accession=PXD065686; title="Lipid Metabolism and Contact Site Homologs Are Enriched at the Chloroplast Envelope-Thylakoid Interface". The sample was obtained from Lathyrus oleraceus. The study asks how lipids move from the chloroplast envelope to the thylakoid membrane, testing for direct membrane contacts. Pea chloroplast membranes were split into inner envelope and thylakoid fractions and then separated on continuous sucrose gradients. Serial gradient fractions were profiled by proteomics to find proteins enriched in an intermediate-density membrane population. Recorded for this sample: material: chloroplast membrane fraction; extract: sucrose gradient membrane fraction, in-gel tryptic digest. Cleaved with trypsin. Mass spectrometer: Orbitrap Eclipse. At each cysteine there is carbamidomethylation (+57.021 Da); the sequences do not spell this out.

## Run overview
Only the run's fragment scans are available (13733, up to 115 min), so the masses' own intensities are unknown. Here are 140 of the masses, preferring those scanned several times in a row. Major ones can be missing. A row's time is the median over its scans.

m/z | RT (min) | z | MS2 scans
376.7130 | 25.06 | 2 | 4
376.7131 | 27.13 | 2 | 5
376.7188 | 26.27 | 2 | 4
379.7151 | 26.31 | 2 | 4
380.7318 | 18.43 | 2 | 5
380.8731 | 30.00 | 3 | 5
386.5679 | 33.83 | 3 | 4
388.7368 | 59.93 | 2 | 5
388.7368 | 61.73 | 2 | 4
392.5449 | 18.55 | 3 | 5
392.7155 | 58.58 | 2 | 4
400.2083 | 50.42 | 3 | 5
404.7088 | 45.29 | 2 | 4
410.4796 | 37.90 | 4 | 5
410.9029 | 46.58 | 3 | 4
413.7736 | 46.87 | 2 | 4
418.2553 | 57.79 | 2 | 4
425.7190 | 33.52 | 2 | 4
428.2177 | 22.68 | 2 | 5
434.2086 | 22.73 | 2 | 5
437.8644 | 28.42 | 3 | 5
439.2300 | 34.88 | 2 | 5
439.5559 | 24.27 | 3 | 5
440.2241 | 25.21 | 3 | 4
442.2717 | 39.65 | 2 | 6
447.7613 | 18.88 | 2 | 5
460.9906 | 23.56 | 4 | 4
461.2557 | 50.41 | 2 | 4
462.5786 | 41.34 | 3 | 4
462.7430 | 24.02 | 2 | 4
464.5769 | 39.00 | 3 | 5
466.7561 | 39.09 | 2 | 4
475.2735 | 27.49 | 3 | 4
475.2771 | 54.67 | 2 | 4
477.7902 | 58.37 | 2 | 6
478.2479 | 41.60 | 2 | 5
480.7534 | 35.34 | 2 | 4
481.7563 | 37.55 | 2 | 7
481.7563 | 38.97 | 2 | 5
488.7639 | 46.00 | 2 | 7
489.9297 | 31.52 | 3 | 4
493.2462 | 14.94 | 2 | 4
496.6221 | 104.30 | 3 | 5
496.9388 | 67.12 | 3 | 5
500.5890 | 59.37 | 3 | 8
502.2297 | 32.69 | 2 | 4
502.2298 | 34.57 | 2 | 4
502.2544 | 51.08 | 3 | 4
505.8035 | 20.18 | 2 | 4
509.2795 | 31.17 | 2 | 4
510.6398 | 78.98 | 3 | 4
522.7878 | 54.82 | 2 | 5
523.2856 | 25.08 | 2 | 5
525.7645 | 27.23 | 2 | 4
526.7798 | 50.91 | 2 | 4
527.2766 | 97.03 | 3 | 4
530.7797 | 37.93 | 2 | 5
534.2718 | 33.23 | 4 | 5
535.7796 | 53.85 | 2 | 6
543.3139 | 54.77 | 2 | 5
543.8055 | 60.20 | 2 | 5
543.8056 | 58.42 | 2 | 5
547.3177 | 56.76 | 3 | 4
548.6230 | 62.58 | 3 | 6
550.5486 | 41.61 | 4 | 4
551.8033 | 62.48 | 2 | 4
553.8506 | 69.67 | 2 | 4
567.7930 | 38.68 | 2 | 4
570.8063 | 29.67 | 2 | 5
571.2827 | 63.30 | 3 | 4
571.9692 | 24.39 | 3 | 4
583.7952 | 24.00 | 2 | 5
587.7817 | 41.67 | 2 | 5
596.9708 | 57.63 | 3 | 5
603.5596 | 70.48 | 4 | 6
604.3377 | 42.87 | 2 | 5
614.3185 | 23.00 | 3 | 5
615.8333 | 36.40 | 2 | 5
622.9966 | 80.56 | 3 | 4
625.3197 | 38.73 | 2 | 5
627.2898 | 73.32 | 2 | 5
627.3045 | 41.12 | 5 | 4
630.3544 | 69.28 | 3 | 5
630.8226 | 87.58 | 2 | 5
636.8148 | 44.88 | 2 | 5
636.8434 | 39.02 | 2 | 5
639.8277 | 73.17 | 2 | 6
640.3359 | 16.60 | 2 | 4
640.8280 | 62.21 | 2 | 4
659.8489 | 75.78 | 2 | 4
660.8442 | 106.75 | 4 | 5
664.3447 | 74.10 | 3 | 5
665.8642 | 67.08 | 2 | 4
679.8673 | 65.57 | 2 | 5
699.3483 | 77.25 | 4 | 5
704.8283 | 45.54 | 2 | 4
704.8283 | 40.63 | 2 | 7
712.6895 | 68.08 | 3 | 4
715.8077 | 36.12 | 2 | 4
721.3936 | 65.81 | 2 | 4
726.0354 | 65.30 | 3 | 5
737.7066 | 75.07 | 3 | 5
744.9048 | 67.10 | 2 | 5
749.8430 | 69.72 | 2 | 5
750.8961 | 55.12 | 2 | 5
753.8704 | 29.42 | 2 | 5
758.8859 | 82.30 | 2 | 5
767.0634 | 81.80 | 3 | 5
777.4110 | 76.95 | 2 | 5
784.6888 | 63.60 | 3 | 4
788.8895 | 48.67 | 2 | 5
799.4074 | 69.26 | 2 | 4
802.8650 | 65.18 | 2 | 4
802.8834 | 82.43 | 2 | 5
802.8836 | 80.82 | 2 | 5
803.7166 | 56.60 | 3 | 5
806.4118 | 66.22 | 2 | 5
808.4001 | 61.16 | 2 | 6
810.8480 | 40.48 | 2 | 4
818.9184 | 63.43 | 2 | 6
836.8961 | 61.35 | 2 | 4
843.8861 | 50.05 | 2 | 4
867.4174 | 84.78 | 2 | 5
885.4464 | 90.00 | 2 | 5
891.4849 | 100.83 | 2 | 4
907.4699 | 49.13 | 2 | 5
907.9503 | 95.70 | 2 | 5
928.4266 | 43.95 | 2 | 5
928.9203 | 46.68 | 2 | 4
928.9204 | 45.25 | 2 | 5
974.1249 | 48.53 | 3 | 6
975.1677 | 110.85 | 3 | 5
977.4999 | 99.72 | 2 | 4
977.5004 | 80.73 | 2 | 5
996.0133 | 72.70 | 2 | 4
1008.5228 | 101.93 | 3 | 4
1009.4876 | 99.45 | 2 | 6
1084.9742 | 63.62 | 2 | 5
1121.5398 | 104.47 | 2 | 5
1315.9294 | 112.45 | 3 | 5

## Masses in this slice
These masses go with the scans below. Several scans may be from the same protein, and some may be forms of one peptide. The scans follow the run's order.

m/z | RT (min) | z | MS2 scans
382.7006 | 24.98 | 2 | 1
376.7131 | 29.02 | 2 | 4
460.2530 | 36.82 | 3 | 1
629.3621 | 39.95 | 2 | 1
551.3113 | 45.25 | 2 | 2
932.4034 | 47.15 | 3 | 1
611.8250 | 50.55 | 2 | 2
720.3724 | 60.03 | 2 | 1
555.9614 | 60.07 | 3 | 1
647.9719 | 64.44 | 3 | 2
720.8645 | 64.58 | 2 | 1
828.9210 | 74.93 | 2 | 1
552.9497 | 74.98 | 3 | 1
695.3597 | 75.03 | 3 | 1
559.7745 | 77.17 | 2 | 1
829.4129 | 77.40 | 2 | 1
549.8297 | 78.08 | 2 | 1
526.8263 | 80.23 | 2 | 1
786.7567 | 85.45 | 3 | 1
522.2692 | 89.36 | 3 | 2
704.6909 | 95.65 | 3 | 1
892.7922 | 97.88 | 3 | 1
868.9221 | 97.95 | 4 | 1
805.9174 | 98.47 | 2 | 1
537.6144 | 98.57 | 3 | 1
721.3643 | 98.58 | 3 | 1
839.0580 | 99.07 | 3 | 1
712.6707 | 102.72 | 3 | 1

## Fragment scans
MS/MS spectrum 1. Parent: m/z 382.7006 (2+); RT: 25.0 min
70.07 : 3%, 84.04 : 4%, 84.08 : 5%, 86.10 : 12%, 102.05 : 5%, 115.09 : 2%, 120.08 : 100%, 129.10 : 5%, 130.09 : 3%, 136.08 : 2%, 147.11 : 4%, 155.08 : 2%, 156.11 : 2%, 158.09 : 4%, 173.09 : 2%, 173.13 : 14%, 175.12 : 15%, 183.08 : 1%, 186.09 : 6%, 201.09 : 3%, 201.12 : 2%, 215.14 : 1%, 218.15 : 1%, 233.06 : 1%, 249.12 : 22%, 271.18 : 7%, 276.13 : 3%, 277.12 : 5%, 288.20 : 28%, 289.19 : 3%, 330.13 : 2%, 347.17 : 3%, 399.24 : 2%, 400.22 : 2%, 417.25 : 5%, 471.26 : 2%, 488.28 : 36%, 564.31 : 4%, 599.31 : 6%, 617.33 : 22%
Peak identities: 147.11 y1 +K, 417.25 y4 +NGV, 488.28 y5 +A, 617.33 y6 +E, 277.12 b2 +FE, 129.10 y1-H2O, 130.09 y1-NH3, 399.24 y4-H2O, 400.22 y4-NH3, 471.26 y5-NH3, 599.31 y6-H2O, 249.12 a2, 173.09 int EA-CO, 183.08 int EA-H2O, 201.09 int EA, 84.04 imm. E-H2O, 84.08 imm. K-NH3, 102.05 imm. E, 120.08 imm. F
Top candidate: FEANGVK, 80%

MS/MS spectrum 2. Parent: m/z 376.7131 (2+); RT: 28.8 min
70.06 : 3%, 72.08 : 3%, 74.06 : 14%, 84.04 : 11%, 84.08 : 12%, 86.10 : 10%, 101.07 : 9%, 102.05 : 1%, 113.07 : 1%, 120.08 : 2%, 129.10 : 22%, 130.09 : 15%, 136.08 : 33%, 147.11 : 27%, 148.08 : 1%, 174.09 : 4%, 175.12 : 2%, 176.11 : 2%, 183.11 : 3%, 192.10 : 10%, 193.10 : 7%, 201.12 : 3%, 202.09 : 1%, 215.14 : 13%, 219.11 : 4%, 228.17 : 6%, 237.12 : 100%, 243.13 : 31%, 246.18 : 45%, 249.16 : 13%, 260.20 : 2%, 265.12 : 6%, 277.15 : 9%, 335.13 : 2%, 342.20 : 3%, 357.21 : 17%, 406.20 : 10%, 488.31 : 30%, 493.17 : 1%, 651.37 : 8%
Peak identities: no assignments
Top candidate: unidentified

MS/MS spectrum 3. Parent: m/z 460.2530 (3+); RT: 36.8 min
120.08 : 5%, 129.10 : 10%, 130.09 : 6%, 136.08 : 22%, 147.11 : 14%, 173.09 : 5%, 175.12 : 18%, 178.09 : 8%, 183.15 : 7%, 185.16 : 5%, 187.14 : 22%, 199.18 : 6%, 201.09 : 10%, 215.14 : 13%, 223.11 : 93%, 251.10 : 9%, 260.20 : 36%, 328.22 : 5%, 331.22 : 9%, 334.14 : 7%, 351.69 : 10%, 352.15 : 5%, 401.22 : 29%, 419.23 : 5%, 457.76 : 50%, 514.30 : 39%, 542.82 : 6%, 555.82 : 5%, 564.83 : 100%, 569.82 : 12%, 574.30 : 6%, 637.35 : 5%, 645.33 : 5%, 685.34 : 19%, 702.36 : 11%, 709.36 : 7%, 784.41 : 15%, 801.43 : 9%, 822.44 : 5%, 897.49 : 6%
Peak identities: 175.12 y1 +R, 331.22 y2 +R, 702.36 y6, 351.69 y6++, 801.43 y7 +V, 401.22 y7++, 457.76 y8++ +I, 514.30 y9++ +L, 564.83 y10++ +T, 251.10 b2 +SY, 352.15 b3 +T, 685.34 y6-NH3, 784.41 y7-NH3, 897.49 y8-NH3, 555.82 y10-H2O++, 637.35 y11-H2O++, 334.14 b3-H2O, 223.11 a2, 187.14 int TL-CO, 215.14 int TL, 328.22 int TLI, 136.08 imm. Y
Top candidate: SYTLIVGANERR, 99%

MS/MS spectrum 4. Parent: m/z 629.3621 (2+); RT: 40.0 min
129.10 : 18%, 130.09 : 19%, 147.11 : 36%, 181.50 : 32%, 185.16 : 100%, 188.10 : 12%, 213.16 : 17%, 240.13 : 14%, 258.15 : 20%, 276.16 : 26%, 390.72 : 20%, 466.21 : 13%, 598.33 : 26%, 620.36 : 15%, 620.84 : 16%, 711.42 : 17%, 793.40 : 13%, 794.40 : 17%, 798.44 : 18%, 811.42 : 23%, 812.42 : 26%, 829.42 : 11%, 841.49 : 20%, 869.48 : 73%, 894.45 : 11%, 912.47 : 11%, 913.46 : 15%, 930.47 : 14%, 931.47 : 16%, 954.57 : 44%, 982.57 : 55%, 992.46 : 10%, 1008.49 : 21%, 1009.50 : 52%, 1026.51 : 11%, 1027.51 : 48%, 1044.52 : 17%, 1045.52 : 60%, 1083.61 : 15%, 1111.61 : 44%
Peak identities: 147.11 y1 +K, 276.16 y2 +E, 598.33 b5, 798.44 b7 +IS, 869.48 b8 +A, 982.57 b9 +L, 1111.61 b10 +E, 129.10 y1-H2O, 130.09 y1-NH3, 258.15 y2-H2O, 1083.61 y10-H2O, 390.72 b7-H2O++, 841.49 a8, 954.57 a9, 620.36 prec-H2O++, 620.84 prec-NH3++
Top candidate: RLAQEISALEK, 98%

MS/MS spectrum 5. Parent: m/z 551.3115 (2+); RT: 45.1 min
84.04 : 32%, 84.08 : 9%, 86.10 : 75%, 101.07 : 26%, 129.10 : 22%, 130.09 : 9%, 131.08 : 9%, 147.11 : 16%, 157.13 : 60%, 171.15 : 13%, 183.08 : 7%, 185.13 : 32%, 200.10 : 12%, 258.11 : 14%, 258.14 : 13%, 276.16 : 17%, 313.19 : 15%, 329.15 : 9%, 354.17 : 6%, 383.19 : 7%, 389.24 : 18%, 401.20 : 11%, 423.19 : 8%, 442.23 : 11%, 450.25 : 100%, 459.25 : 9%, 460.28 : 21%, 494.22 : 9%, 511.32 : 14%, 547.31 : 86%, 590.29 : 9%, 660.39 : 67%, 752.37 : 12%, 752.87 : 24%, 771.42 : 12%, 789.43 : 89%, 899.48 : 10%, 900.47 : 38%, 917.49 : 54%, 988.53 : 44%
Against scan 4, the neutral mass is about 156.10 Da lighter. Shared peaks include that scan's y1 and y2. Moved by the same mass: that scan's b5 to 442.23 (b4 here).
Peak identities: 147.11 y1 +K, 276.16 y2 +E, 389.24 y3 +L, 460.28 y4 +A, 547.31 y5 +S, 660.39 y6 +I, 789.43 y7 +E, 917.49 y8 +Q, 459.25 y8++, 988.53 y9 +A, 185.13 b2 +LA, 313.19 b3 +Q, 442.23 b4 +E, 129.10 y1-H2O, 130.09 y1-NH3, 258.14 y2-H2O, 899.48 y8-H2O, 900.47 y8-NH3, 450.25 y8-H2O++, 157.13 a2, 200.10 int AQ, 258.11 int QE, 329.15 int AQE, 401.20 int EISA, 84.04 imm. E-H2O, 84.08 imm. K-NH3, 86.10 imm. L/I, 101.07 imm. Q
Top candidate: LAQEISALEK, 99%

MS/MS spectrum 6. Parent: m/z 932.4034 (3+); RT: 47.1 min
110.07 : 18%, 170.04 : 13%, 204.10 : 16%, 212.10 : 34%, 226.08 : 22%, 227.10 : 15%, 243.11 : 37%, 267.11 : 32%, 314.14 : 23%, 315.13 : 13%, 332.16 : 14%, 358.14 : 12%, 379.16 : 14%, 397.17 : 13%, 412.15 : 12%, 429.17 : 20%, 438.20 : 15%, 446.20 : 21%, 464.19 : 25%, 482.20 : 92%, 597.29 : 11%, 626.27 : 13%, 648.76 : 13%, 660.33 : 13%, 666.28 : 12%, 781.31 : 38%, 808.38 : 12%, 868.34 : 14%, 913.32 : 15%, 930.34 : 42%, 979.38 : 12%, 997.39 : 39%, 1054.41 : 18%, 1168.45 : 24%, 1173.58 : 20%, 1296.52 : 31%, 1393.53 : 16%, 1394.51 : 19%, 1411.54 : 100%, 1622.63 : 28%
Peak identities: 204.10 y2 +NA, 332.16 y3 +Q, 446.20 y4 +N, 660.33 y6 +TL, 1173.58 y11, 267.11 b2 +HE, 482.20 b4 +SQ, 666.28 b6 +PS, 781.31 b7 +D, 868.34 b8 +S, 997.39 b9 +E, 1054.41 b10 +G, 1168.45 b11 +N, 1296.52 b12 +Q, 648.76 b12++, 1411.54 b13 +D, 1622.63 b15 +PN, 315.13 y3-NH3, 429.17 y4-NH3, 464.19 b4-H2O, 979.38 b9-H2O, 1393.53 b13-H2O, 1394.51 b13-NH3, 212.10 int PN, 227.10 int PE, 243.11 int NQ, 358.14 int NQD, 438.20 int PNPE, 626.27 int PNPEST, 110.07 imm. H
Top candidate: HESQPSDSEGNQDPNPESTVTLNQNA, 99%

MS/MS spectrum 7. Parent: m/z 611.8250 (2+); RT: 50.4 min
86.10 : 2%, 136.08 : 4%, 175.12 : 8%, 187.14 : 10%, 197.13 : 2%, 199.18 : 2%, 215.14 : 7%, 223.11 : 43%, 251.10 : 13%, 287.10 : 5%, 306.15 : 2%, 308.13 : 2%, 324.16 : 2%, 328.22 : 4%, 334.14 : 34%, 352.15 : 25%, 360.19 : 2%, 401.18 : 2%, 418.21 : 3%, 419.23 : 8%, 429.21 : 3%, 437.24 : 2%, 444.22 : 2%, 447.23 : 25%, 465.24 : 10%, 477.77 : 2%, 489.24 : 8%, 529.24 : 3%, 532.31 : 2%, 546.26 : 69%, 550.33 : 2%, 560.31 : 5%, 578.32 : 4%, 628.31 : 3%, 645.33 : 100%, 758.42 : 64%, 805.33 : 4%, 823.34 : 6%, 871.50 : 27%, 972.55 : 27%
Compared with scan 3, this peptide measures about 156.10 Da lighter. Recurring here: scan 3's b2, b3 and y1. Moved by the same mass: scan 3's y6 to 546.26 (y5 here), y7 to 645.33 (y6 here).
Peak identities: 175.12 y1 +R, 418.21 y3 +NE, 489.24 y4 +A, 546.26 y5 +G, 645.33 y6 +V, 758.42 y7 +I, 871.50 y8 +L, 972.55 y9 +T, 251.10 b2 +SY, 352.15 b3 +T, 465.24 b4 +L, 578.32 b5 +I, 401.18 y3-NH3, 529.24 y5-NH3, 628.31 y6-NH3, 477.77 y9-H2O++, 334.14 b3-H2O, 447.23 b4-H2O, 560.31 b5-H2O, 223.11 a2, 324.16 a3, 437.24 a4, 550.33 a5, 187.14 int TL-CO, 197.13 int TL-H2O, 215.14 int TL, 328.22 int TLI, 86.10 imm. L/I, 136.08 imm. Y
Top candidate: SYTLIVGANER, 99%

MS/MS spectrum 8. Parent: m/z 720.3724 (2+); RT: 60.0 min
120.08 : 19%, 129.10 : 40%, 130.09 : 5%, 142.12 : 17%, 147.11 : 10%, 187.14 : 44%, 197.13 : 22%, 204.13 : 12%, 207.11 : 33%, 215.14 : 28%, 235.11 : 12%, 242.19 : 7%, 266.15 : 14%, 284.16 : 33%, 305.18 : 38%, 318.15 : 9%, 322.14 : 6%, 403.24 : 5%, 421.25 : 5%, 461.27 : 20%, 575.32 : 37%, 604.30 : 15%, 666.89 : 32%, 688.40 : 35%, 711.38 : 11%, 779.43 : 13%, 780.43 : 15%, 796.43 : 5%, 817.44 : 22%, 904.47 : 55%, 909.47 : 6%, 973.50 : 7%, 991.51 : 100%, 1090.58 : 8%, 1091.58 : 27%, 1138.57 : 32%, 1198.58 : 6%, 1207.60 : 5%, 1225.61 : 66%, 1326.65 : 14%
Peak identities: 147.11 y1 +K, 204.13 y2 +G, 305.18 y3 +T, 461.27 y5 +GV, 575.32 y6 +N, 688.40 y7 +I, 817.44 y8 +E, 904.47 y9 +S, 991.51 y10 +S, 1138.57 y11 +F, 1225.61 y12 +S, 1326.65 y13 +T, 215.14 b2 +IT, 129.10 y1-H2O, 130.09 y1-NH3, 973.50 y10-H2O, 1207.60 y12-H2O, 604.30 y12-H2O++, 197.13 b2-H2O, 284.16 b3-H2O, 187.14 a2, 207.11 int SF-CO, 235.11 int SF, 322.14 int SFS, 120.08 imm. F
Top candidate: ITSFSSEINGVTGK, 99%

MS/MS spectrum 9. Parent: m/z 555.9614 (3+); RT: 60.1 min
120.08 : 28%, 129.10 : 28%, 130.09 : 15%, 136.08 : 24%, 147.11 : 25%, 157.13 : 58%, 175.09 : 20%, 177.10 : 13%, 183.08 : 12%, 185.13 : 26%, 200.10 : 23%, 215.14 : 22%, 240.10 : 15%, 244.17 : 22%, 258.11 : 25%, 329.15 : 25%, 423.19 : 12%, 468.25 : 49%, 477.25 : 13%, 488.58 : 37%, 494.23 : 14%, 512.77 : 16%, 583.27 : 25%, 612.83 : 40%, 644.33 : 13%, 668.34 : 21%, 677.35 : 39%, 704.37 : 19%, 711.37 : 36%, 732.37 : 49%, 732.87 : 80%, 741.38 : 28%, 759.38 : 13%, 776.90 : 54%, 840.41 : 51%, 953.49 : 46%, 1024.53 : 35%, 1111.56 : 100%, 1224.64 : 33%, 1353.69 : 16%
Compared with scan 5, this peptide measures about 564.25 Da heavier. Recurring here: that scan's b2 and y1. Moved by the same mass: scan 5's y2 to 840.41 (y7 here), y3 to 953.49 (y8 here), y4 to 1024.53 (y9 here), y5 to 1111.56 (y10 here), y6 to 1224.64 (y11 here).
Peak identities: 147.11 y1 +K, 468.25 y4 +TGY, 583.27 y5 +D, 711.37 y6 +K, 840.41 y7 +E, 953.49 y8 +L, 477.25 y8++, 1024.53 y9 +A, 512.77 y9++, 1111.56 y10 +S, 1224.64 y11 +I, 612.83 y11++, 1353.69 y12 +E, 677.35 y12++, 741.38 y13++ +Q, 776.90 y14++ +A, 185.13 b2 +LA, 129.10 y1-H2O, 130.09 y1-NH3, 668.34 y12-H2O++, 732.37 y13-H2O++, 732.87 y13-NH3++, 157.13 a2, 200.10 int AQ, 240.10 int QE-H2O, 258.11 int QE, 329.15 int AQE, 136.08 imm. Y
Top candidate: LAQEISALEKDTGYK, 99%

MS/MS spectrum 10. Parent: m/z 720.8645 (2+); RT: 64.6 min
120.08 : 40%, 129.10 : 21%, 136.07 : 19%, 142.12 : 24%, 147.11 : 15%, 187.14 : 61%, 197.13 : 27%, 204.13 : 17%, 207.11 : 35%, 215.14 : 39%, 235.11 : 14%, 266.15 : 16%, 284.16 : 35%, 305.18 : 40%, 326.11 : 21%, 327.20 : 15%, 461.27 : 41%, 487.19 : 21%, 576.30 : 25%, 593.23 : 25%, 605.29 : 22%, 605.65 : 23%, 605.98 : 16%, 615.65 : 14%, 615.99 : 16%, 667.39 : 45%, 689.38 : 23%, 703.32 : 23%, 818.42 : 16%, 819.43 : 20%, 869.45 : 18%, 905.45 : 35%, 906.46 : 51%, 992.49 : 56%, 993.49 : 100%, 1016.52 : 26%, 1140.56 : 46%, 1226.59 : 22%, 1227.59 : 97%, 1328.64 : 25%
Against scan 8, the neutral mass is about 0.98 Da heavier. Recurring here: that scan's b2, y1, y2, y3 and y5. Shifted by that mass: that scan's y6 to 576.30, y7 to 689.38, y8 to 818.42, y9 to 905.45, y10 to 992.49.
Peak identities: 147.11 y1 +K, 204.13 y2 +G, 305.18 y3 +T, 461.27 y5 +GV, 576.30 y6 +N(deam), 689.38 y7 +I, 818.42 y8 +E, 905.45 y9 +S, 992.49 y10 +S, 1226.59 y12 +SF, 215.14 b2 +IT, 129.10 y1-H2O, 197.13 b2-H2O, 284.16 b3-H2O, 605.29 b6-H2O, 187.14 a2, 207.11 int SF-CO, 235.11 int SF, 120.08 imm. F
Top candidate: ITSFSSEIN(deam)GVTGK, 99%

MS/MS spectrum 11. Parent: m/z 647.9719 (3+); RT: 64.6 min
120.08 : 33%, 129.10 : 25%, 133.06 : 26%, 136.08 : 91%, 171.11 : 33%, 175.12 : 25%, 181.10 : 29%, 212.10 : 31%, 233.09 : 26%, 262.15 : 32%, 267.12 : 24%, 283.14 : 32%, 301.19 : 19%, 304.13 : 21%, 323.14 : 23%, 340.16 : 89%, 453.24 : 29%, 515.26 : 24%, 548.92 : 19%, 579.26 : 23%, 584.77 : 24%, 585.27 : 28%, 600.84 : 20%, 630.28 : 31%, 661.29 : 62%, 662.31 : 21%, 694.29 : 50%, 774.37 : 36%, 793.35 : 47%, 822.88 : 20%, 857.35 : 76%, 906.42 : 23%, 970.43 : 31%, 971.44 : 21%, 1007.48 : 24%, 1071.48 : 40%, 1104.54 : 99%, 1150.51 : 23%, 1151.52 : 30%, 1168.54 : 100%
Peak identities: 175.12 y1 +R, 579.26 y4 +M(ox)QE, 694.29 y5 +D, 857.35 y6 +Y, 970.43 y7 +I, 1071.48 y8 +T, 1168.54 y9 +P, 584.77 y9++, 661.29 b6, 774.37 b7 +I, 515.26 y4-CH4SO, 793.35 y6-CH4SO, 1007.48 y8-CH4SO, 1104.54 y9-CH4SO, 1150.51 y9-H2O, 1151.52 y9-NH3, 233.09 b2-H2O, 304.13 b3-H2O, 212.10 int PN, 340.16 int PNQ, 453.24 int PNQI, 136.08 imm. Y, 585.27 y9++ isotope
Top candidate: YSAPNQIPTIYDM(ox)QER, 99%

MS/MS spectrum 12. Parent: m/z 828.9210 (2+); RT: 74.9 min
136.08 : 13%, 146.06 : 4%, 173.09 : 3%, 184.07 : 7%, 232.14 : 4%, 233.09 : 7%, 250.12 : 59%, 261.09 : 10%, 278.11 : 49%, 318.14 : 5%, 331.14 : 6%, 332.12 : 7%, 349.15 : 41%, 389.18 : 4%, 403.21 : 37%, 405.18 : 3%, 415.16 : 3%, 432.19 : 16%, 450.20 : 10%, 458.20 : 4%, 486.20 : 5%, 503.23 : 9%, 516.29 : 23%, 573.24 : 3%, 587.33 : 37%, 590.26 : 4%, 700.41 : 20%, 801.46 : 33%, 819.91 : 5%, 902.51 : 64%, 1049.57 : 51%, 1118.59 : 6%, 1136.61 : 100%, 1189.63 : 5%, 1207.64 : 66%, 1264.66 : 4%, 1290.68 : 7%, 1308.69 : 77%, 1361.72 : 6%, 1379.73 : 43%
Peak identities: 232.14 y2 +GR, 403.21 y4 +GN, 516.29 y5 +I, 587.33 y6 +A, 700.41 y7 +L, 801.46 y8 +T, 902.51 y9 +T, 1049.57 y10 +F, 1136.61 y11 +S, 1207.64 y12 +A, 1308.69 y13 +T, 1379.73 y14 +A, 278.11 b2 +NY, 349.15 b3 +A, 450.20 b4 +T, 1118.59 y11-H2O, 1189.63 y12-H2O, 1290.68 y13-H2O, 1361.72 y14-H2O, 261.09 b2-NH3, 331.14 b3-H2O, 332.12 b3-NH3, 432.19 b4-H2O, 503.23 b5-H2O, 590.26 b6-H2O, 250.12 a2, 819.91 prec-H2O++, 173.09 int AT, 136.08 imm. Y
Top candidate: NYATASFTTLAIGNGR, 99%

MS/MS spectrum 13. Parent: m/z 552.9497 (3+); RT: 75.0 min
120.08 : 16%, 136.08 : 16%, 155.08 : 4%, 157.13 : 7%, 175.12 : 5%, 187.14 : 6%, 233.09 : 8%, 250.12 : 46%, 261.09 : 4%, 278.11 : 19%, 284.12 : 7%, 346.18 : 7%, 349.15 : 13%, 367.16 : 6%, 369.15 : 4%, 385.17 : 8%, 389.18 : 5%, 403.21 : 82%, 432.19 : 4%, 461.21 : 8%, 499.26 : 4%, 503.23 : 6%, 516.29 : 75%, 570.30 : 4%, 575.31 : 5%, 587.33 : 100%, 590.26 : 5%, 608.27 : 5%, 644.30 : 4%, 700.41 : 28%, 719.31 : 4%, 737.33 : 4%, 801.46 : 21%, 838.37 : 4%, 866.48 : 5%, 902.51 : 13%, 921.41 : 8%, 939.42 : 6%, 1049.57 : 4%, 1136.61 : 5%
The same neutral mass as scan 12, at another charge and at about the same time. Recurring here: that scan's y4, y5, y6, y7, y8, y9, y10 and y11.
Peak identities: 175.12 y1 +R, 346.18 y3 +NG, 403.21 y4 +G, 516.29 y5 +I, 587.33 y6 +A, 700.41 y7 +L, 801.46 y8 +T, 902.51 y9 +T, 1049.57 y10 +F, 1136.61 y11 +S, 278.11 b2 +NY, 349.15 b3 +A, 608.27 b6 +TAS, 499.26 y5-NH3, 570.30 y6-NH3, 261.09 b2-NH3, 432.19 b4-H2O, 503.23 b5-H2O, 590.26 b6-H2O, 737.33 b7-H2O, 838.37 b8-H2O, 939.42 b9-H2O, 250.12 a2, 120.08 imm. F, 136.08 imm. Y
Top candidate: NYATASFTTLAIGNGR, 99%

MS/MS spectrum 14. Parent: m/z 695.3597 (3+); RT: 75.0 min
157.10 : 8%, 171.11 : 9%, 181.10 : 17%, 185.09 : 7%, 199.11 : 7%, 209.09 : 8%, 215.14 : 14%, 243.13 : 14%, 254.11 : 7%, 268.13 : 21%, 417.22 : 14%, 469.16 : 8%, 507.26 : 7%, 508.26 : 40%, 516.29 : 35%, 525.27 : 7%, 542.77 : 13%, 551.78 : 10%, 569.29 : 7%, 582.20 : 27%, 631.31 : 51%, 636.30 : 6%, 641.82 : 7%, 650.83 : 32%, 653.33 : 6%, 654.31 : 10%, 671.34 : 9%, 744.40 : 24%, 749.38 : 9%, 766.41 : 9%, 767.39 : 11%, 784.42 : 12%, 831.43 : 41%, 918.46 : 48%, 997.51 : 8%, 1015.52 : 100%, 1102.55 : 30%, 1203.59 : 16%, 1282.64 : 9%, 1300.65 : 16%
Peak identities: 417.22 y3 +QNR, 516.29 y4 +V, 631.31 y5 +D, 744.40 y6 +L, 831.43 y7 +S, 918.46 y8 +S, 1015.52 y9 +P, 508.26 y9++, 1102.55 y10 +S, 551.78 y10++, 1203.59 y11 +T, 1300.65 y12 +P, 650.83 y12++, 243.13 b2 +LE, 671.34 b7, 784.42 b8 +L, 997.51 y9-H2O, 542.77 y10-H2O++, 1282.64 y12-H2O, 641.82 y12-H2O++, 653.33 b7-H2O, 654.31 b7-NH3, 766.41 b8-H2O, 767.39 b8-NH3, 215.14 a2, 157.10 int SP-CO, 171.11 int GI, 181.10 int PT-H2O, 185.09 int SP, 199.11 int PT
Top candidate: LESNGIGLPTSPSSLDVQNR, 99%

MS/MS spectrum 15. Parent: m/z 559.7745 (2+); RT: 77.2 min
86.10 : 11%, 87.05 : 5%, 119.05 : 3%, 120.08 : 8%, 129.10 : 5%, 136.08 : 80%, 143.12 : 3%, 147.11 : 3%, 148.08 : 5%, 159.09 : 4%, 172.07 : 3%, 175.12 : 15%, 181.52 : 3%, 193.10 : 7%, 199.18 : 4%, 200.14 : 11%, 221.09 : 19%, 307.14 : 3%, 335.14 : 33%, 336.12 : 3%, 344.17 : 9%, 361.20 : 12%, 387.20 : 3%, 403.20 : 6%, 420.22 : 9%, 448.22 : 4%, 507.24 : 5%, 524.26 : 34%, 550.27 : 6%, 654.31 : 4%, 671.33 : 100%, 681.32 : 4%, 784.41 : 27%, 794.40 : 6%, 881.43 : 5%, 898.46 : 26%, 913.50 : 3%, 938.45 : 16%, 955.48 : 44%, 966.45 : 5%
Peak identities: 175.12 y1 +R, 361.20 y2 +W, 524.26 y3 +Y, 671.33 y4 +F, 784.41 y5 +I, 898.46 y6 +N, 955.48 y7 +G, 221.09 b2 +YG, 335.14 b3 +N, 448.22 b4 +I, 344.17 y2-NH3, 507.24 y3-NH3, 654.31 y4-NH3, 881.43 y6-NH3, 938.45 y7-NH3, 193.10 a2, 307.14 a3, 420.22 a4, 172.07 int GN, 86.10 imm. L/I, 87.05 imm. N, 120.08 imm. F, 136.08 imm. Y, 159.09 imm. W
Top candidate: YGNIFYWR, 99%

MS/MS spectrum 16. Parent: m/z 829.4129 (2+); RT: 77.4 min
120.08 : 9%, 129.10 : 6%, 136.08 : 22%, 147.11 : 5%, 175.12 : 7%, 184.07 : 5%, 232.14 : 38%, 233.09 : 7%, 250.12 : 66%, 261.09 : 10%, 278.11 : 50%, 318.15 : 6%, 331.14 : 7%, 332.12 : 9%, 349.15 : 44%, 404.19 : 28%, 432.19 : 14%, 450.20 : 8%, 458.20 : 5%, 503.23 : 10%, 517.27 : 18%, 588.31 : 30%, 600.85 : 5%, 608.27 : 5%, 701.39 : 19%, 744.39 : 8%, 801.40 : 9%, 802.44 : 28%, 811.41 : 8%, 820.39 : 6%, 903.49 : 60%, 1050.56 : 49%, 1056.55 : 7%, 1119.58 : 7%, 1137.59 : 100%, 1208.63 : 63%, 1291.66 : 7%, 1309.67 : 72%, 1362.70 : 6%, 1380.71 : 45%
Relative to scan 12, this peptide measures about 0.98 Da heavier. Shared peaks include that scan's b2, b3, b4 and y2. Moved by the same mass: scan 12's y4 to 404.19, y5 to 517.27, y6 to 588.31, y7 to 701.39, y8 to 802.44.
Peak identities: 175.12 y1 +R, 232.14 y2 +G, 404.19 y4 +GN(deam), 517.27 y5 +I, 588.31 y6 +A, 701.39 y7 +L, 802.44 y8 +T, 903.49 y9 +T, 1050.56 y10 +F, 1137.59 y11 +S, 1208.63 y12 +A, 1309.67 y13 +T, 1380.71 y14 +A, 278.11 b2 +NY, 349.15 b3 +A, 450.20 b4 +T, 608.27 b6 +AS, 1119.58 y11-H2O, 1291.66 y13-H2O, 1362.70 y14-H2O, 261.09 b2-NH3, 331.14 b3-H2O, 332.12 b3-NH3, 432.19 b4-H2O, 503.23 b5-H2O, 250.12 a2, 120.08 imm. F, 136.08 imm. Y
Top candidate: NYATASFTTLAIGN(deam)GR, 99%

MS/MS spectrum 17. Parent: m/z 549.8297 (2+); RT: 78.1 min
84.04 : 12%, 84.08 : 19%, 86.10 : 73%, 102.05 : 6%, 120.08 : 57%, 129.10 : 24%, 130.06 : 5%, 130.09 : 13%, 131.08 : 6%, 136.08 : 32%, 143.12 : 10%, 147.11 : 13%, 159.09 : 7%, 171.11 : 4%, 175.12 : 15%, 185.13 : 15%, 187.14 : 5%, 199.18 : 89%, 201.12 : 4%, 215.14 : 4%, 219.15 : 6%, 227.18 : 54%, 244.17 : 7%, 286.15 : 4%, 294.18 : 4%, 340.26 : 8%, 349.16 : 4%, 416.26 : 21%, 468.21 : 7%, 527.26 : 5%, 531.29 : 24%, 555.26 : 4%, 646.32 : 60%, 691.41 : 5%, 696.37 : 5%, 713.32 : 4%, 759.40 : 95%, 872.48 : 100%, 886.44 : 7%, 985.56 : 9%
Peak identities: no assignments
Top candidate: unknown

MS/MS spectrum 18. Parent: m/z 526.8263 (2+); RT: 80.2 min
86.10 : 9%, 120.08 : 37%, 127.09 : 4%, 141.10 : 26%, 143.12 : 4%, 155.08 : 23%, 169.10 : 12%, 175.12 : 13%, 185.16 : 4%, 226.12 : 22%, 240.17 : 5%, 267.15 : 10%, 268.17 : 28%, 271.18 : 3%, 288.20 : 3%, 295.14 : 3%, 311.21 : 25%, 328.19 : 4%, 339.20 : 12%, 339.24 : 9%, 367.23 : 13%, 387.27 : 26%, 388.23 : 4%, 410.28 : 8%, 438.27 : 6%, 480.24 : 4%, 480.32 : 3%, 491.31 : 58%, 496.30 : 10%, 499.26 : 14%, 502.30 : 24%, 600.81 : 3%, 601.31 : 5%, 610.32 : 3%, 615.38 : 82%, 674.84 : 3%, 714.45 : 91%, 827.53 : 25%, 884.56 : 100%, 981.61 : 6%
Peak identities: 175.12 y1 +R, 288.20 y2 +L, 387.27 y3 +V, 502.30 y4 +D, 615.38 y5 +I, 714.45 y6 +V, 827.53 y7 +L, 884.56 y8 +G, 981.61 y9 +P, 491.31 y9++, 169.10 b2 +AP, 226.12 b3 +G, 339.20 b4 +L, 438.27 b5 +V, 271.18 y2-NH3, 141.10 a2, 311.21 a4, 410.28 a5, 127.09 int PG-CO, 155.08 int PG, 268.17 int PGL, 328.19 int VID, 367.23 int PGLV, 480.32 int PGLVI, 86.10 imm. L/I
Top candidate: APGLVIDVLR, 99%

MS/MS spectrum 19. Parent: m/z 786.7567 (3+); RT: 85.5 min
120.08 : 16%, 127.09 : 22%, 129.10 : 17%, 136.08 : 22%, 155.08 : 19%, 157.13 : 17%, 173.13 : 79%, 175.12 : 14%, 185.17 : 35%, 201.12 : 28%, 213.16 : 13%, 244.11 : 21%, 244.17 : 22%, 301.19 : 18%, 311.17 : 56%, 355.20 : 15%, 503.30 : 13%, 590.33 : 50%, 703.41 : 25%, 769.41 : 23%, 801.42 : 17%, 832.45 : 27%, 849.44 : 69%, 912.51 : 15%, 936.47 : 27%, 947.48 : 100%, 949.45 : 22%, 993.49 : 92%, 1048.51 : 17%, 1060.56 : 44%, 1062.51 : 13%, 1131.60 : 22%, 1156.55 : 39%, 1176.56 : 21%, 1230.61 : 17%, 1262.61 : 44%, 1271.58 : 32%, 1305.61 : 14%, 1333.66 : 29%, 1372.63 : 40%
Peak identities: no assignments
Top candidate: no confident match

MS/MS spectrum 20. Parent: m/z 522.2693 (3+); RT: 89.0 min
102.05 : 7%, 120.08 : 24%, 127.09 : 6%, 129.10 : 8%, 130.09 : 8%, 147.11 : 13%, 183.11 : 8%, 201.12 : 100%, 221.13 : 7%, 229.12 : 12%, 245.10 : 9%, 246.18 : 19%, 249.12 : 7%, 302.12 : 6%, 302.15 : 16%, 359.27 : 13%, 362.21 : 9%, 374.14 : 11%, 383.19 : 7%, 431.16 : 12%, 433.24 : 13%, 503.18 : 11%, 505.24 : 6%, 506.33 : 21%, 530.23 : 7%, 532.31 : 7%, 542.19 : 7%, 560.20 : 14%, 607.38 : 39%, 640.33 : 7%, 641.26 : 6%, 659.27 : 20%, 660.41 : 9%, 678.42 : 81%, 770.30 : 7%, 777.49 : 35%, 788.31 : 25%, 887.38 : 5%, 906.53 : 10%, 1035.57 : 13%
Peak identities: 147.11 y1 +K, 246.18 y2 +V, 359.27 y3 +L, 506.33 y4 +F, 607.38 y5 +T, 678.42 y6 +A, 777.49 y7 +V, 906.53 y8 +E, 1035.57 y9 +E, 640.33 y11++ +PM(ox), 229.12 b2 +DL, 383.19 b4 +GP, 530.23 b5 +M(ox), 659.27 b6 +E, 788.31 b7 +E, 887.38 b8 +V, 129.10 y1-H2O, 130.09 y1-NH3, 660.41 y6-H2O, 641.26 b6-H2O, 770.30 b7-H2O, 201.12 a2, 221.13 int TF-CO, 245.10 int PM(ox), 249.12 int TF, 302.12 int GPM(ox), 362.21 int TFL, 374.14 int PM(ox)E, 431.16 int GPM(ox)E, 433.24 int ATFL, 503.18 int PM(ox)EE, 102.05 imm. E, 120.08 imm. F
Top candidate: DLGPM(ox)EEVATFLVK, 99%

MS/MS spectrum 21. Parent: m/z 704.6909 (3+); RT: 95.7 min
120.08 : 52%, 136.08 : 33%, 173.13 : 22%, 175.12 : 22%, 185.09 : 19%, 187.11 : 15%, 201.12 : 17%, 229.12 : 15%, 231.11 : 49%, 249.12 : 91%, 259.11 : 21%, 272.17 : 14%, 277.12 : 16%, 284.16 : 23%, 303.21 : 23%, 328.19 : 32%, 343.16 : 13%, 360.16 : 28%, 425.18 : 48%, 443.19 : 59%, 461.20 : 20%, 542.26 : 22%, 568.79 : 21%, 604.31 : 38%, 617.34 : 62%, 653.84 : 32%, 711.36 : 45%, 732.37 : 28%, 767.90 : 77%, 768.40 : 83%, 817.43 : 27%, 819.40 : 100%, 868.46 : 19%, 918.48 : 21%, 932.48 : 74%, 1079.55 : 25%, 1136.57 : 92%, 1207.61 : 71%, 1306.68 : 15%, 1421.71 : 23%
Peak identities: 175.12 y1 +R, 303.21 y2 +K, 617.34 y5 +GQE, 732.37 y6 +D, 819.40 y7 +S, 932.48 y8 +L, 1079.55 y9 +F, 1136.57 y10 +G, 568.79 y10++, 1207.61 y11 +A, 604.31 y11++, 1306.68 y12 +V, 653.84 y12++, 1421.71 y13 +D, 711.36 y13++, 767.90 y14++ +I, 817.43 y15++ +V, 918.48 y17++ +TT, 277.12 b2 +EF, 259.11 b2-H2O, 360.16 b3-H2O, 461.20 b4-H2O, 249.12 a2, 173.13 int TV-CO, 201.12 int TV, 229.12 int ID, 328.19 int VID, 343.16 int DVAG, 120.08 imm. F, 768.40 y14++ isotope
Top candidate: EFTTVIDVAGFLSDGQEKR, 99%

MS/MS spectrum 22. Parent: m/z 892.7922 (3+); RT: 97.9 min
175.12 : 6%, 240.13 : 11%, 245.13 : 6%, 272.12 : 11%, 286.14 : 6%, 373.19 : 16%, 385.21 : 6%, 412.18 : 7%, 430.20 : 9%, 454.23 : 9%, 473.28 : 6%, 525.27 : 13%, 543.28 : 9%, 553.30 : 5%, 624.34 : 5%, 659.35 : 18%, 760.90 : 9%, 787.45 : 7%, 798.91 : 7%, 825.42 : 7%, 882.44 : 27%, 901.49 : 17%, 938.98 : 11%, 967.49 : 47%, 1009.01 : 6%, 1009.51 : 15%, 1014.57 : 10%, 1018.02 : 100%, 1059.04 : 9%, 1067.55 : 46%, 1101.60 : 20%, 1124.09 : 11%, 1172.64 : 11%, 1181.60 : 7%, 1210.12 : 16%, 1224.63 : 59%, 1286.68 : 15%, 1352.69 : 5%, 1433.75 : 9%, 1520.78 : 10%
Peak identities: 175.12 y1 +R, 473.28 y4 +NAL, 659.35 y6 +GE, 787.45 y7 +K, 901.49 y8 +N, 1014.57 y9 +I, 1101.60 y10 +S, 1172.64 y11 +A, 1286.68 y12 +N, 1433.75 y13 +F, 1520.78 y14 +S, 760.90 y14++, 825.42 y15++ +E, 882.44 y16++ +N, 938.98 y17++ +I, 967.49 y18++ +G, 1018.02 y19++ +T, 1067.55 y20++ +V, 1124.09 y21++ +L, 1181.60 y22++ +D, 1210.12 y23++ +G, 430.20 b5, 543.28 b6 +L, 1009.01 y19-H2O++, 1059.04 y20-NH3++, 240.13 b3-H2O, 412.18 b5-H2O, 525.27 b6-H2O, 624.34 b7-H2O, 272.12 int VGD, 286.14 int GDL, 385.21 int VGDL
Top candidate: ASVGDLVTGINESFNASINKGENALR, 99%

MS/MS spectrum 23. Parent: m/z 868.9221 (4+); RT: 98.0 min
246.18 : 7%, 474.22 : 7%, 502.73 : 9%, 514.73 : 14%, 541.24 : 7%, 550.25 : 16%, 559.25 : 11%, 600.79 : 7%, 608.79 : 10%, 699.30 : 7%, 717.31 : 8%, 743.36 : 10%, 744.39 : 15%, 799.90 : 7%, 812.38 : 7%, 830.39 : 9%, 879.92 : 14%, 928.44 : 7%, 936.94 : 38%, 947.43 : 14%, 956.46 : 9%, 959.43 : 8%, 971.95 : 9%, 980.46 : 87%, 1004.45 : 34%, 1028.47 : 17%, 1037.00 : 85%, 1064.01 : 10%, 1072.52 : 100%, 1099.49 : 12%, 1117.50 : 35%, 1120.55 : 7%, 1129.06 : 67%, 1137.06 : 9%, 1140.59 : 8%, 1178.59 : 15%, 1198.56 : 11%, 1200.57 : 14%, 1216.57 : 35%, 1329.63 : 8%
Peak identities: 246.18 y2 +VK, 947.43 y8, 474.22 y8++, 1004.45 y9 +G, 502.73 y9++, 1200.57 y11 +PV, 600.79 y11++, 743.36 y13++ +RE, 799.90 y14++ +L, 879.92 y15++ +C, 936.94 y16++ +N, 980.46 y17++ +S, 1037.00 y18++ +I, 1129.06 y20++ +IA, 1178.59 y21++ +V, 717.31 b7, 830.39 b8 +I, 959.43 b9 +E, 1117.50 b11 +SA, 559.25 b11++, 1216.57 b12 +V, 608.79 b12++, 1137.06 b21++, 971.95 y17-NH3++, 1120.55 y20-NH3++, 699.30 b7-H2O, 812.38 b8-H2O, 514.73 b10-H2O++, 1099.49 b11-H2O, 550.25 b11-H2O++, 1198.56 b12-H2O
Top candidate: EKGEDASIESAVIAISNCLREPVGPNNCSEVK, 99%

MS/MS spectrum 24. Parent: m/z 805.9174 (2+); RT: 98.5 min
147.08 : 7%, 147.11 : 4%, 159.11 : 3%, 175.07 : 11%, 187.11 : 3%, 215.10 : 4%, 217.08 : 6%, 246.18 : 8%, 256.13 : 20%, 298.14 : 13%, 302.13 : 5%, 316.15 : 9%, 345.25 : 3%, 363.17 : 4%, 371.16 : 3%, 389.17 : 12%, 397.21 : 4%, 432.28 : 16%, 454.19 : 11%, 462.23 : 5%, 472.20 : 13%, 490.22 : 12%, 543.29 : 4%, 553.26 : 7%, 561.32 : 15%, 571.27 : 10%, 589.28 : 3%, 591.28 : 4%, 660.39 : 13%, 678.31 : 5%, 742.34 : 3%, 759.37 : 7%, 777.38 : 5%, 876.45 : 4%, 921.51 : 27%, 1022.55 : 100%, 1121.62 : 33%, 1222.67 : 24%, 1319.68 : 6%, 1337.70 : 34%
Peak identities: 147.11 y1 +K, 246.18 y2 +V, 345.25 y3 +V, 432.28 y4 +S, 561.32 y5 +E, 660.39 y6 +V, 921.51 y8 +NF, 1022.55 y9 +T, 1121.62 y10 +V, 1222.67 y11 +T, 1337.70 y12 +D, 175.07 b2 +SS, 389.17 b4 +VD, 490.22 b5 +T, 589.28 b6 +V, 1319.68 y12-H2O, 256.13 b3-H2O, 371.16 b4-H2O, 472.20 b5-H2O, 571.27 b6-H2O, 147.08 a2, 159.11 int SV-CO, 187.11 int SV, 215.10 int VD, 217.08 int DT, 298.14 int VDT-H2O, 302.13 int SVD, 316.15 int VDT, 363.17 int TNF, 462.23 int VTNF
Top candidate: SSVDTVTNFVESVVK, 99%

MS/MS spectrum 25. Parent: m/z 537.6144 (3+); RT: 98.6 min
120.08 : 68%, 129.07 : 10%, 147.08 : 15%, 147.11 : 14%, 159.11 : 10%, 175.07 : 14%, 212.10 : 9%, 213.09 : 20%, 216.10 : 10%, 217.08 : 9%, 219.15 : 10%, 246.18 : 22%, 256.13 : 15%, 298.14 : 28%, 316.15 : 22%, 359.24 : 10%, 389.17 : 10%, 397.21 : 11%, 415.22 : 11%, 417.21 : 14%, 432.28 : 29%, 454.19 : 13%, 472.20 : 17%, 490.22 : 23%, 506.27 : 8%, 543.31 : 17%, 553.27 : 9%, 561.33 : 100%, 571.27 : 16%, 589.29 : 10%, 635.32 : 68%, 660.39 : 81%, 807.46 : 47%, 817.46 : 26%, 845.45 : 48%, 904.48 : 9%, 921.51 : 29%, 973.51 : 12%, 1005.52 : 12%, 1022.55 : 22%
The same neutral mass as scan 24, at another charge and at about the same time. The peaks in common include that scan's b6, y1, y2, y4, y5, y6, y8 and y9.
Peak identities: 147.11 y1 +K, 246.18 y2 +V, 432.28 y4 +SV, 561.33 y5 +E, 660.39 y6 +V, 807.46 y7 +F, 921.51 y8 +N, 1022.55 y9 +T, 175.07 b2 +SS, 389.17 b4 +VD, 490.22 b5 +T, 589.29 b6 +V, 543.31 y5-H2O, 904.48 y8-NH3, 1005.52 y9-NH3, 256.13 b3-H2O, 472.20 b5-H2O, 571.27 b6-H2O, 147.08 a2, 216.10 int TN, 217.08 int DT, 298.14 int VDT-H2O, 316.15 int VDT, 415.22 int VDTV, 120.08 imm. F
Top candidate: SSVDTVTNFVESVVK, 99%

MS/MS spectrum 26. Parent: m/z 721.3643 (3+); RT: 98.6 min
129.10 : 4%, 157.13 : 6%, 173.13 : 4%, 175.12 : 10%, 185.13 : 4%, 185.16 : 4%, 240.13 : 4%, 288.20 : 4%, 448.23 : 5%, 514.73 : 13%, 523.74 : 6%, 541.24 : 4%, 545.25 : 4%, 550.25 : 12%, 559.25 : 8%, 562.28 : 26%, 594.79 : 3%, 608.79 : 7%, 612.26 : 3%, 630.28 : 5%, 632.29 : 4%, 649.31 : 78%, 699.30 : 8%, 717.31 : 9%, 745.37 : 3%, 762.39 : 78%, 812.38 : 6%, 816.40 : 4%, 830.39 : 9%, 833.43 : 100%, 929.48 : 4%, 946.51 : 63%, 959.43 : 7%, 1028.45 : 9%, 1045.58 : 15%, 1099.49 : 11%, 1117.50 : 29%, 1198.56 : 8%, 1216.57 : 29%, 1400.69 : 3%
Compared with scan 23, this peptide measures about 1310.59 Da lighter. Shared peaks include scan 23's b7, b8, b9, b11, b11++, b12 and b12++.
Peak identities: 175.12 y1 +R, 288.20 y2 +L, 448.23 y3 +C, 562.28 y4 +N, 649.31 y5 +S, 762.39 y6 +I, 833.43 y7 +A, 946.51 y8 +I, 1045.58 y9 +V, 630.28 b6, 717.31 b7 +S, 830.39 b8 +I, 959.43 b9 +E, 523.74 b10++ +S, 1117.50 b11 +A, 559.25 b11++, 1216.57 b12 +V, 608.79 b12++, 1400.69 b14 +IA, 545.25 y4-NH3, 632.29 y5-NH3, 745.37 y6-NH3, 816.40 y7-NH3, 929.48 y8-NH3, 240.13 b2-H2O, 612.26 b6-H2O, 699.30 b7-H2O, 812.38 b8-H2O, 1028.45 b10-H2O, 514.73 b10-H2O++, 1099.49 b11-H2O, 550.25 b11-H2O++, 1198.56 b12-H2O, 157.13 int IA-CO, 185.13 int IA
Top candidate: EKGEDASIESAVIAISNCLR, 99%

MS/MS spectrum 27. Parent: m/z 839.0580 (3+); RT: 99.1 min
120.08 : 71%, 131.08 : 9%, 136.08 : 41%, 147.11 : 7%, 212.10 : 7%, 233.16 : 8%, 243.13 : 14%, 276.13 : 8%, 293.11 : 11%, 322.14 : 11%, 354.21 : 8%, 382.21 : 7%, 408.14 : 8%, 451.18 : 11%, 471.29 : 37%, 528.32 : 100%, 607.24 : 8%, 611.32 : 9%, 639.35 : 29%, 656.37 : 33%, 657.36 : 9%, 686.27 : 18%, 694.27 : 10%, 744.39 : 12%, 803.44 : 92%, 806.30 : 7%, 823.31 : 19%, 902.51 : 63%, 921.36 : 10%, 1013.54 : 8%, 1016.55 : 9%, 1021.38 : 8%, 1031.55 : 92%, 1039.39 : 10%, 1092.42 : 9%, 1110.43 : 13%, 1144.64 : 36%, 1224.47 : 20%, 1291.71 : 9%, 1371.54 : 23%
Peak identities: 147.11 y1 +K, 471.29 y4 +PNL, 528.32 y5 +G, 656.37 y6 +Q, 803.44 y7 +F, 902.51 y8 +V, 1031.55 y9 +E, 1144.64 y10 +L, 1291.71 y11 +F, 322.14 b3 +SAY, 451.18 b4 +E, 694.27 b6 +DQ, 823.31 b7 +E, 1039.39 b9 +SE, 1110.43 b10 +A, 1224.47 b11 +N, 1371.54 b12 +F, 639.35 y6-NH3, 1013.54 y9-H2O, 1021.38 b9-H2O, 1092.42 b10-H2O, 131.08 a2, 212.10 int PN, 243.13 int LE, 276.13 int FQ, 293.11 int YE, 382.21 int GPNL, 408.14 int YED, 120.08 imm. F, 136.08 imm. Y
Top candidate: SAYEDQESEANFLEVFQGPNLK, 99%

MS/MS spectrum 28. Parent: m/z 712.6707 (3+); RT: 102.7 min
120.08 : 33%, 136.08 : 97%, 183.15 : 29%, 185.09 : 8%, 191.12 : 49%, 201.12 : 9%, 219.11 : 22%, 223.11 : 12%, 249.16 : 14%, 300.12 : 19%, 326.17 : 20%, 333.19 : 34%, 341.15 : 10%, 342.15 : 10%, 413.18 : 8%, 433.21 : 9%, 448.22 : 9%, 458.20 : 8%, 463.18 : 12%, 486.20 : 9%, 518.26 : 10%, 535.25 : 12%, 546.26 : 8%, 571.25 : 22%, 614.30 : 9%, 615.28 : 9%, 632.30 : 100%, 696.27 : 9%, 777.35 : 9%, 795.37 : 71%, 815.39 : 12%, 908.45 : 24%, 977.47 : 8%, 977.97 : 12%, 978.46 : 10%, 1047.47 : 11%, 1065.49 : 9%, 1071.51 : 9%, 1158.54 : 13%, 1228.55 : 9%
Peak identities: 333.19 y2 +WK, 448.22 y3 +D, 535.25 y4 +S, 632.30 y5 +P, 795.37 y6 +Y, 908.45 y7 +I, 1071.51 y8 +Y, 1158.54 y9 +S, 219.11 b2 +AF, 433.21 b4 +VD, 815.39 b8, 978.46 b9 +Y, 1065.49 b10 +S, 1228.55 b11 +Y, 614.30 y5-H2O, 615.28 y5-NH3, 777.35 y6-H2O, 1047.47 b10-H2O, 191.12 a2, 185.09 int PS, 300.12 int PSD, 326.17 int DPI, 463.18 int YPSD, 486.20 int PSDW, 546.26 int PIDGY, 120.08 imm. F, 136.08 imm. Y
Top candidate: AFVDPIDGYSYIYPSDWK, 99%

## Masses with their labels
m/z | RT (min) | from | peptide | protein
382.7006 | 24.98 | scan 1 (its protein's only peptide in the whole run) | FEANGVK (uncertain) | Adenine nucleotide transporter bt1 (A0A9D4WKY1), if the peptide is right (rests on one peptide)
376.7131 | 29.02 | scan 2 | unknown | -
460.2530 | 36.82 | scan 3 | SYTLIVGANERR | PsbP C-terminal domain-containing protein (A0A9D4WJD8)
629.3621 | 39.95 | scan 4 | RLAQEISALEK | TPM domain-containing protein (A0A9D5A330)
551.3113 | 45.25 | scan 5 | LAQEISALEK | TPM domain-containing protein (A0A9D5A330)
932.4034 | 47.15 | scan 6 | HESQPSDSEGNQDPNPESTVTLNQNA | Rhodanese domain-containing protein (A0A9D4WRC5)
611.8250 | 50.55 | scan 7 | SYTLIVGANER | PsbP C-terminal domain-containing protein (A0A9D4WJD8)
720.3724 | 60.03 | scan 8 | ITSFSSEINGVTGK | Rhodanese domain-containing protein (A0A9D4WRC5)
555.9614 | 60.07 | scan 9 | LAQEISALEKDTGYK | TPM domain-containing protein (A0A9D5A330)
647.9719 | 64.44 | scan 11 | YSAPNQIPTIYDM(ox)QER | PsbP C-terminal domain-containing protein (A0A9D4WJD8)
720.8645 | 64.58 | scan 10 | ITSFSSEIN(deam)GVTGK | Rhodanese domain-containing protein (A0A9D4WRC5)
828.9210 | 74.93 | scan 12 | NYATASFTTLAIGNGR | PsbP C-terminal domain-containing protein (A0A9D4WJD8)
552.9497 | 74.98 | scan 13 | NYATASFTTLAIGNGR | PsbP C-terminal domain-containing protein (A0A9D4WJD8)
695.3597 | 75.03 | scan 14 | LESNGIGLPTSPSSLDVQNR | Rhodanese domain-containing protein (A0A9D4WRC5)
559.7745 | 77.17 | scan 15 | YGNIFYWR | TPM domain-containing protein (A0A9D5A330)
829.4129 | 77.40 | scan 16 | NYATASFTTLAIGN(deam)GR | PsbP C-terminal domain-containing protein (A0A9D4WJD8)
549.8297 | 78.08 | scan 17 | unknown | -
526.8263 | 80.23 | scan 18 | APGLVIDVLR | Rhodanese domain-containing protein (A0A9D4WRC5)
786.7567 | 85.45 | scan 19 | unknown | -
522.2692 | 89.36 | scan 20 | DLGPM(ox)EEVATFLVK | PsbP C-terminal domain-containing protein (A0A9D4WJD8)
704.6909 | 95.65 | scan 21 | EFTTVIDVAGFLSDGQEKR | TPM domain-containing protein (A0A9D5A330)
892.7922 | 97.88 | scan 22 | ASVGDLVTGINESFNASINKGENALR | Rhodanese domain-containing protein (A0A9D4WRC5)
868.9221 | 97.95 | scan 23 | EKGEDASIESAVIAISNCLREPVGPNNCSEVK | TPM domain-containing protein (A0A9D5A330)
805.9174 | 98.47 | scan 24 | SSVDTVTNFVESVVK | Rhodanese domain-containing protein (A0A9D4WRC5)
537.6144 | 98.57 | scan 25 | SSVDTVTNFVESVVK | Rhodanese domain-containing protein (A0A9D4WRC5)
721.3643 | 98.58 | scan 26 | EKGEDASIESAVIAISNCLR | TPM domain-containing protein (A0A9D5A330)
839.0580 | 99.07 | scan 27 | SAYEDQESEANFLEVFQGPNLK | Major facilitator superfamily (MFS) profile domain-containing protein (A0A9D4VW02)
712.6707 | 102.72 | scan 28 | AFVDPIDGYSYIYPSDWK | PsbP C-terminal domain-containing protein (A0A9D4WJD8)

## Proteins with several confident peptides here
- Scans 3, 7, 11, 12, 13, 16, 20 and 28: 6 peptides of PsbP C-terminal domain-containing protein (KIW84_066365, A0A9D4WJD8). These scans cover residues 86-103, 138-151, 154-169 and 187-214 of its 234 residues.
- Scans 4, 5, 9, 15, 21, 23 and 26: 7 peptides of TPM domain-containing protein (KIW84_061990, A0A9D5A330). These scans cover residues 107-140 and 203-242 of its 242 residues.
- Scans 6, 8, 10, 14, 18, 22, 24 and 25: 6 peptides of Rhodanese domain-containing protein (KIW84_052980, A0A9D4WRC5). These scans cover residues 142-182, 210-233, 566-585 and 593-618 of its 618 residues.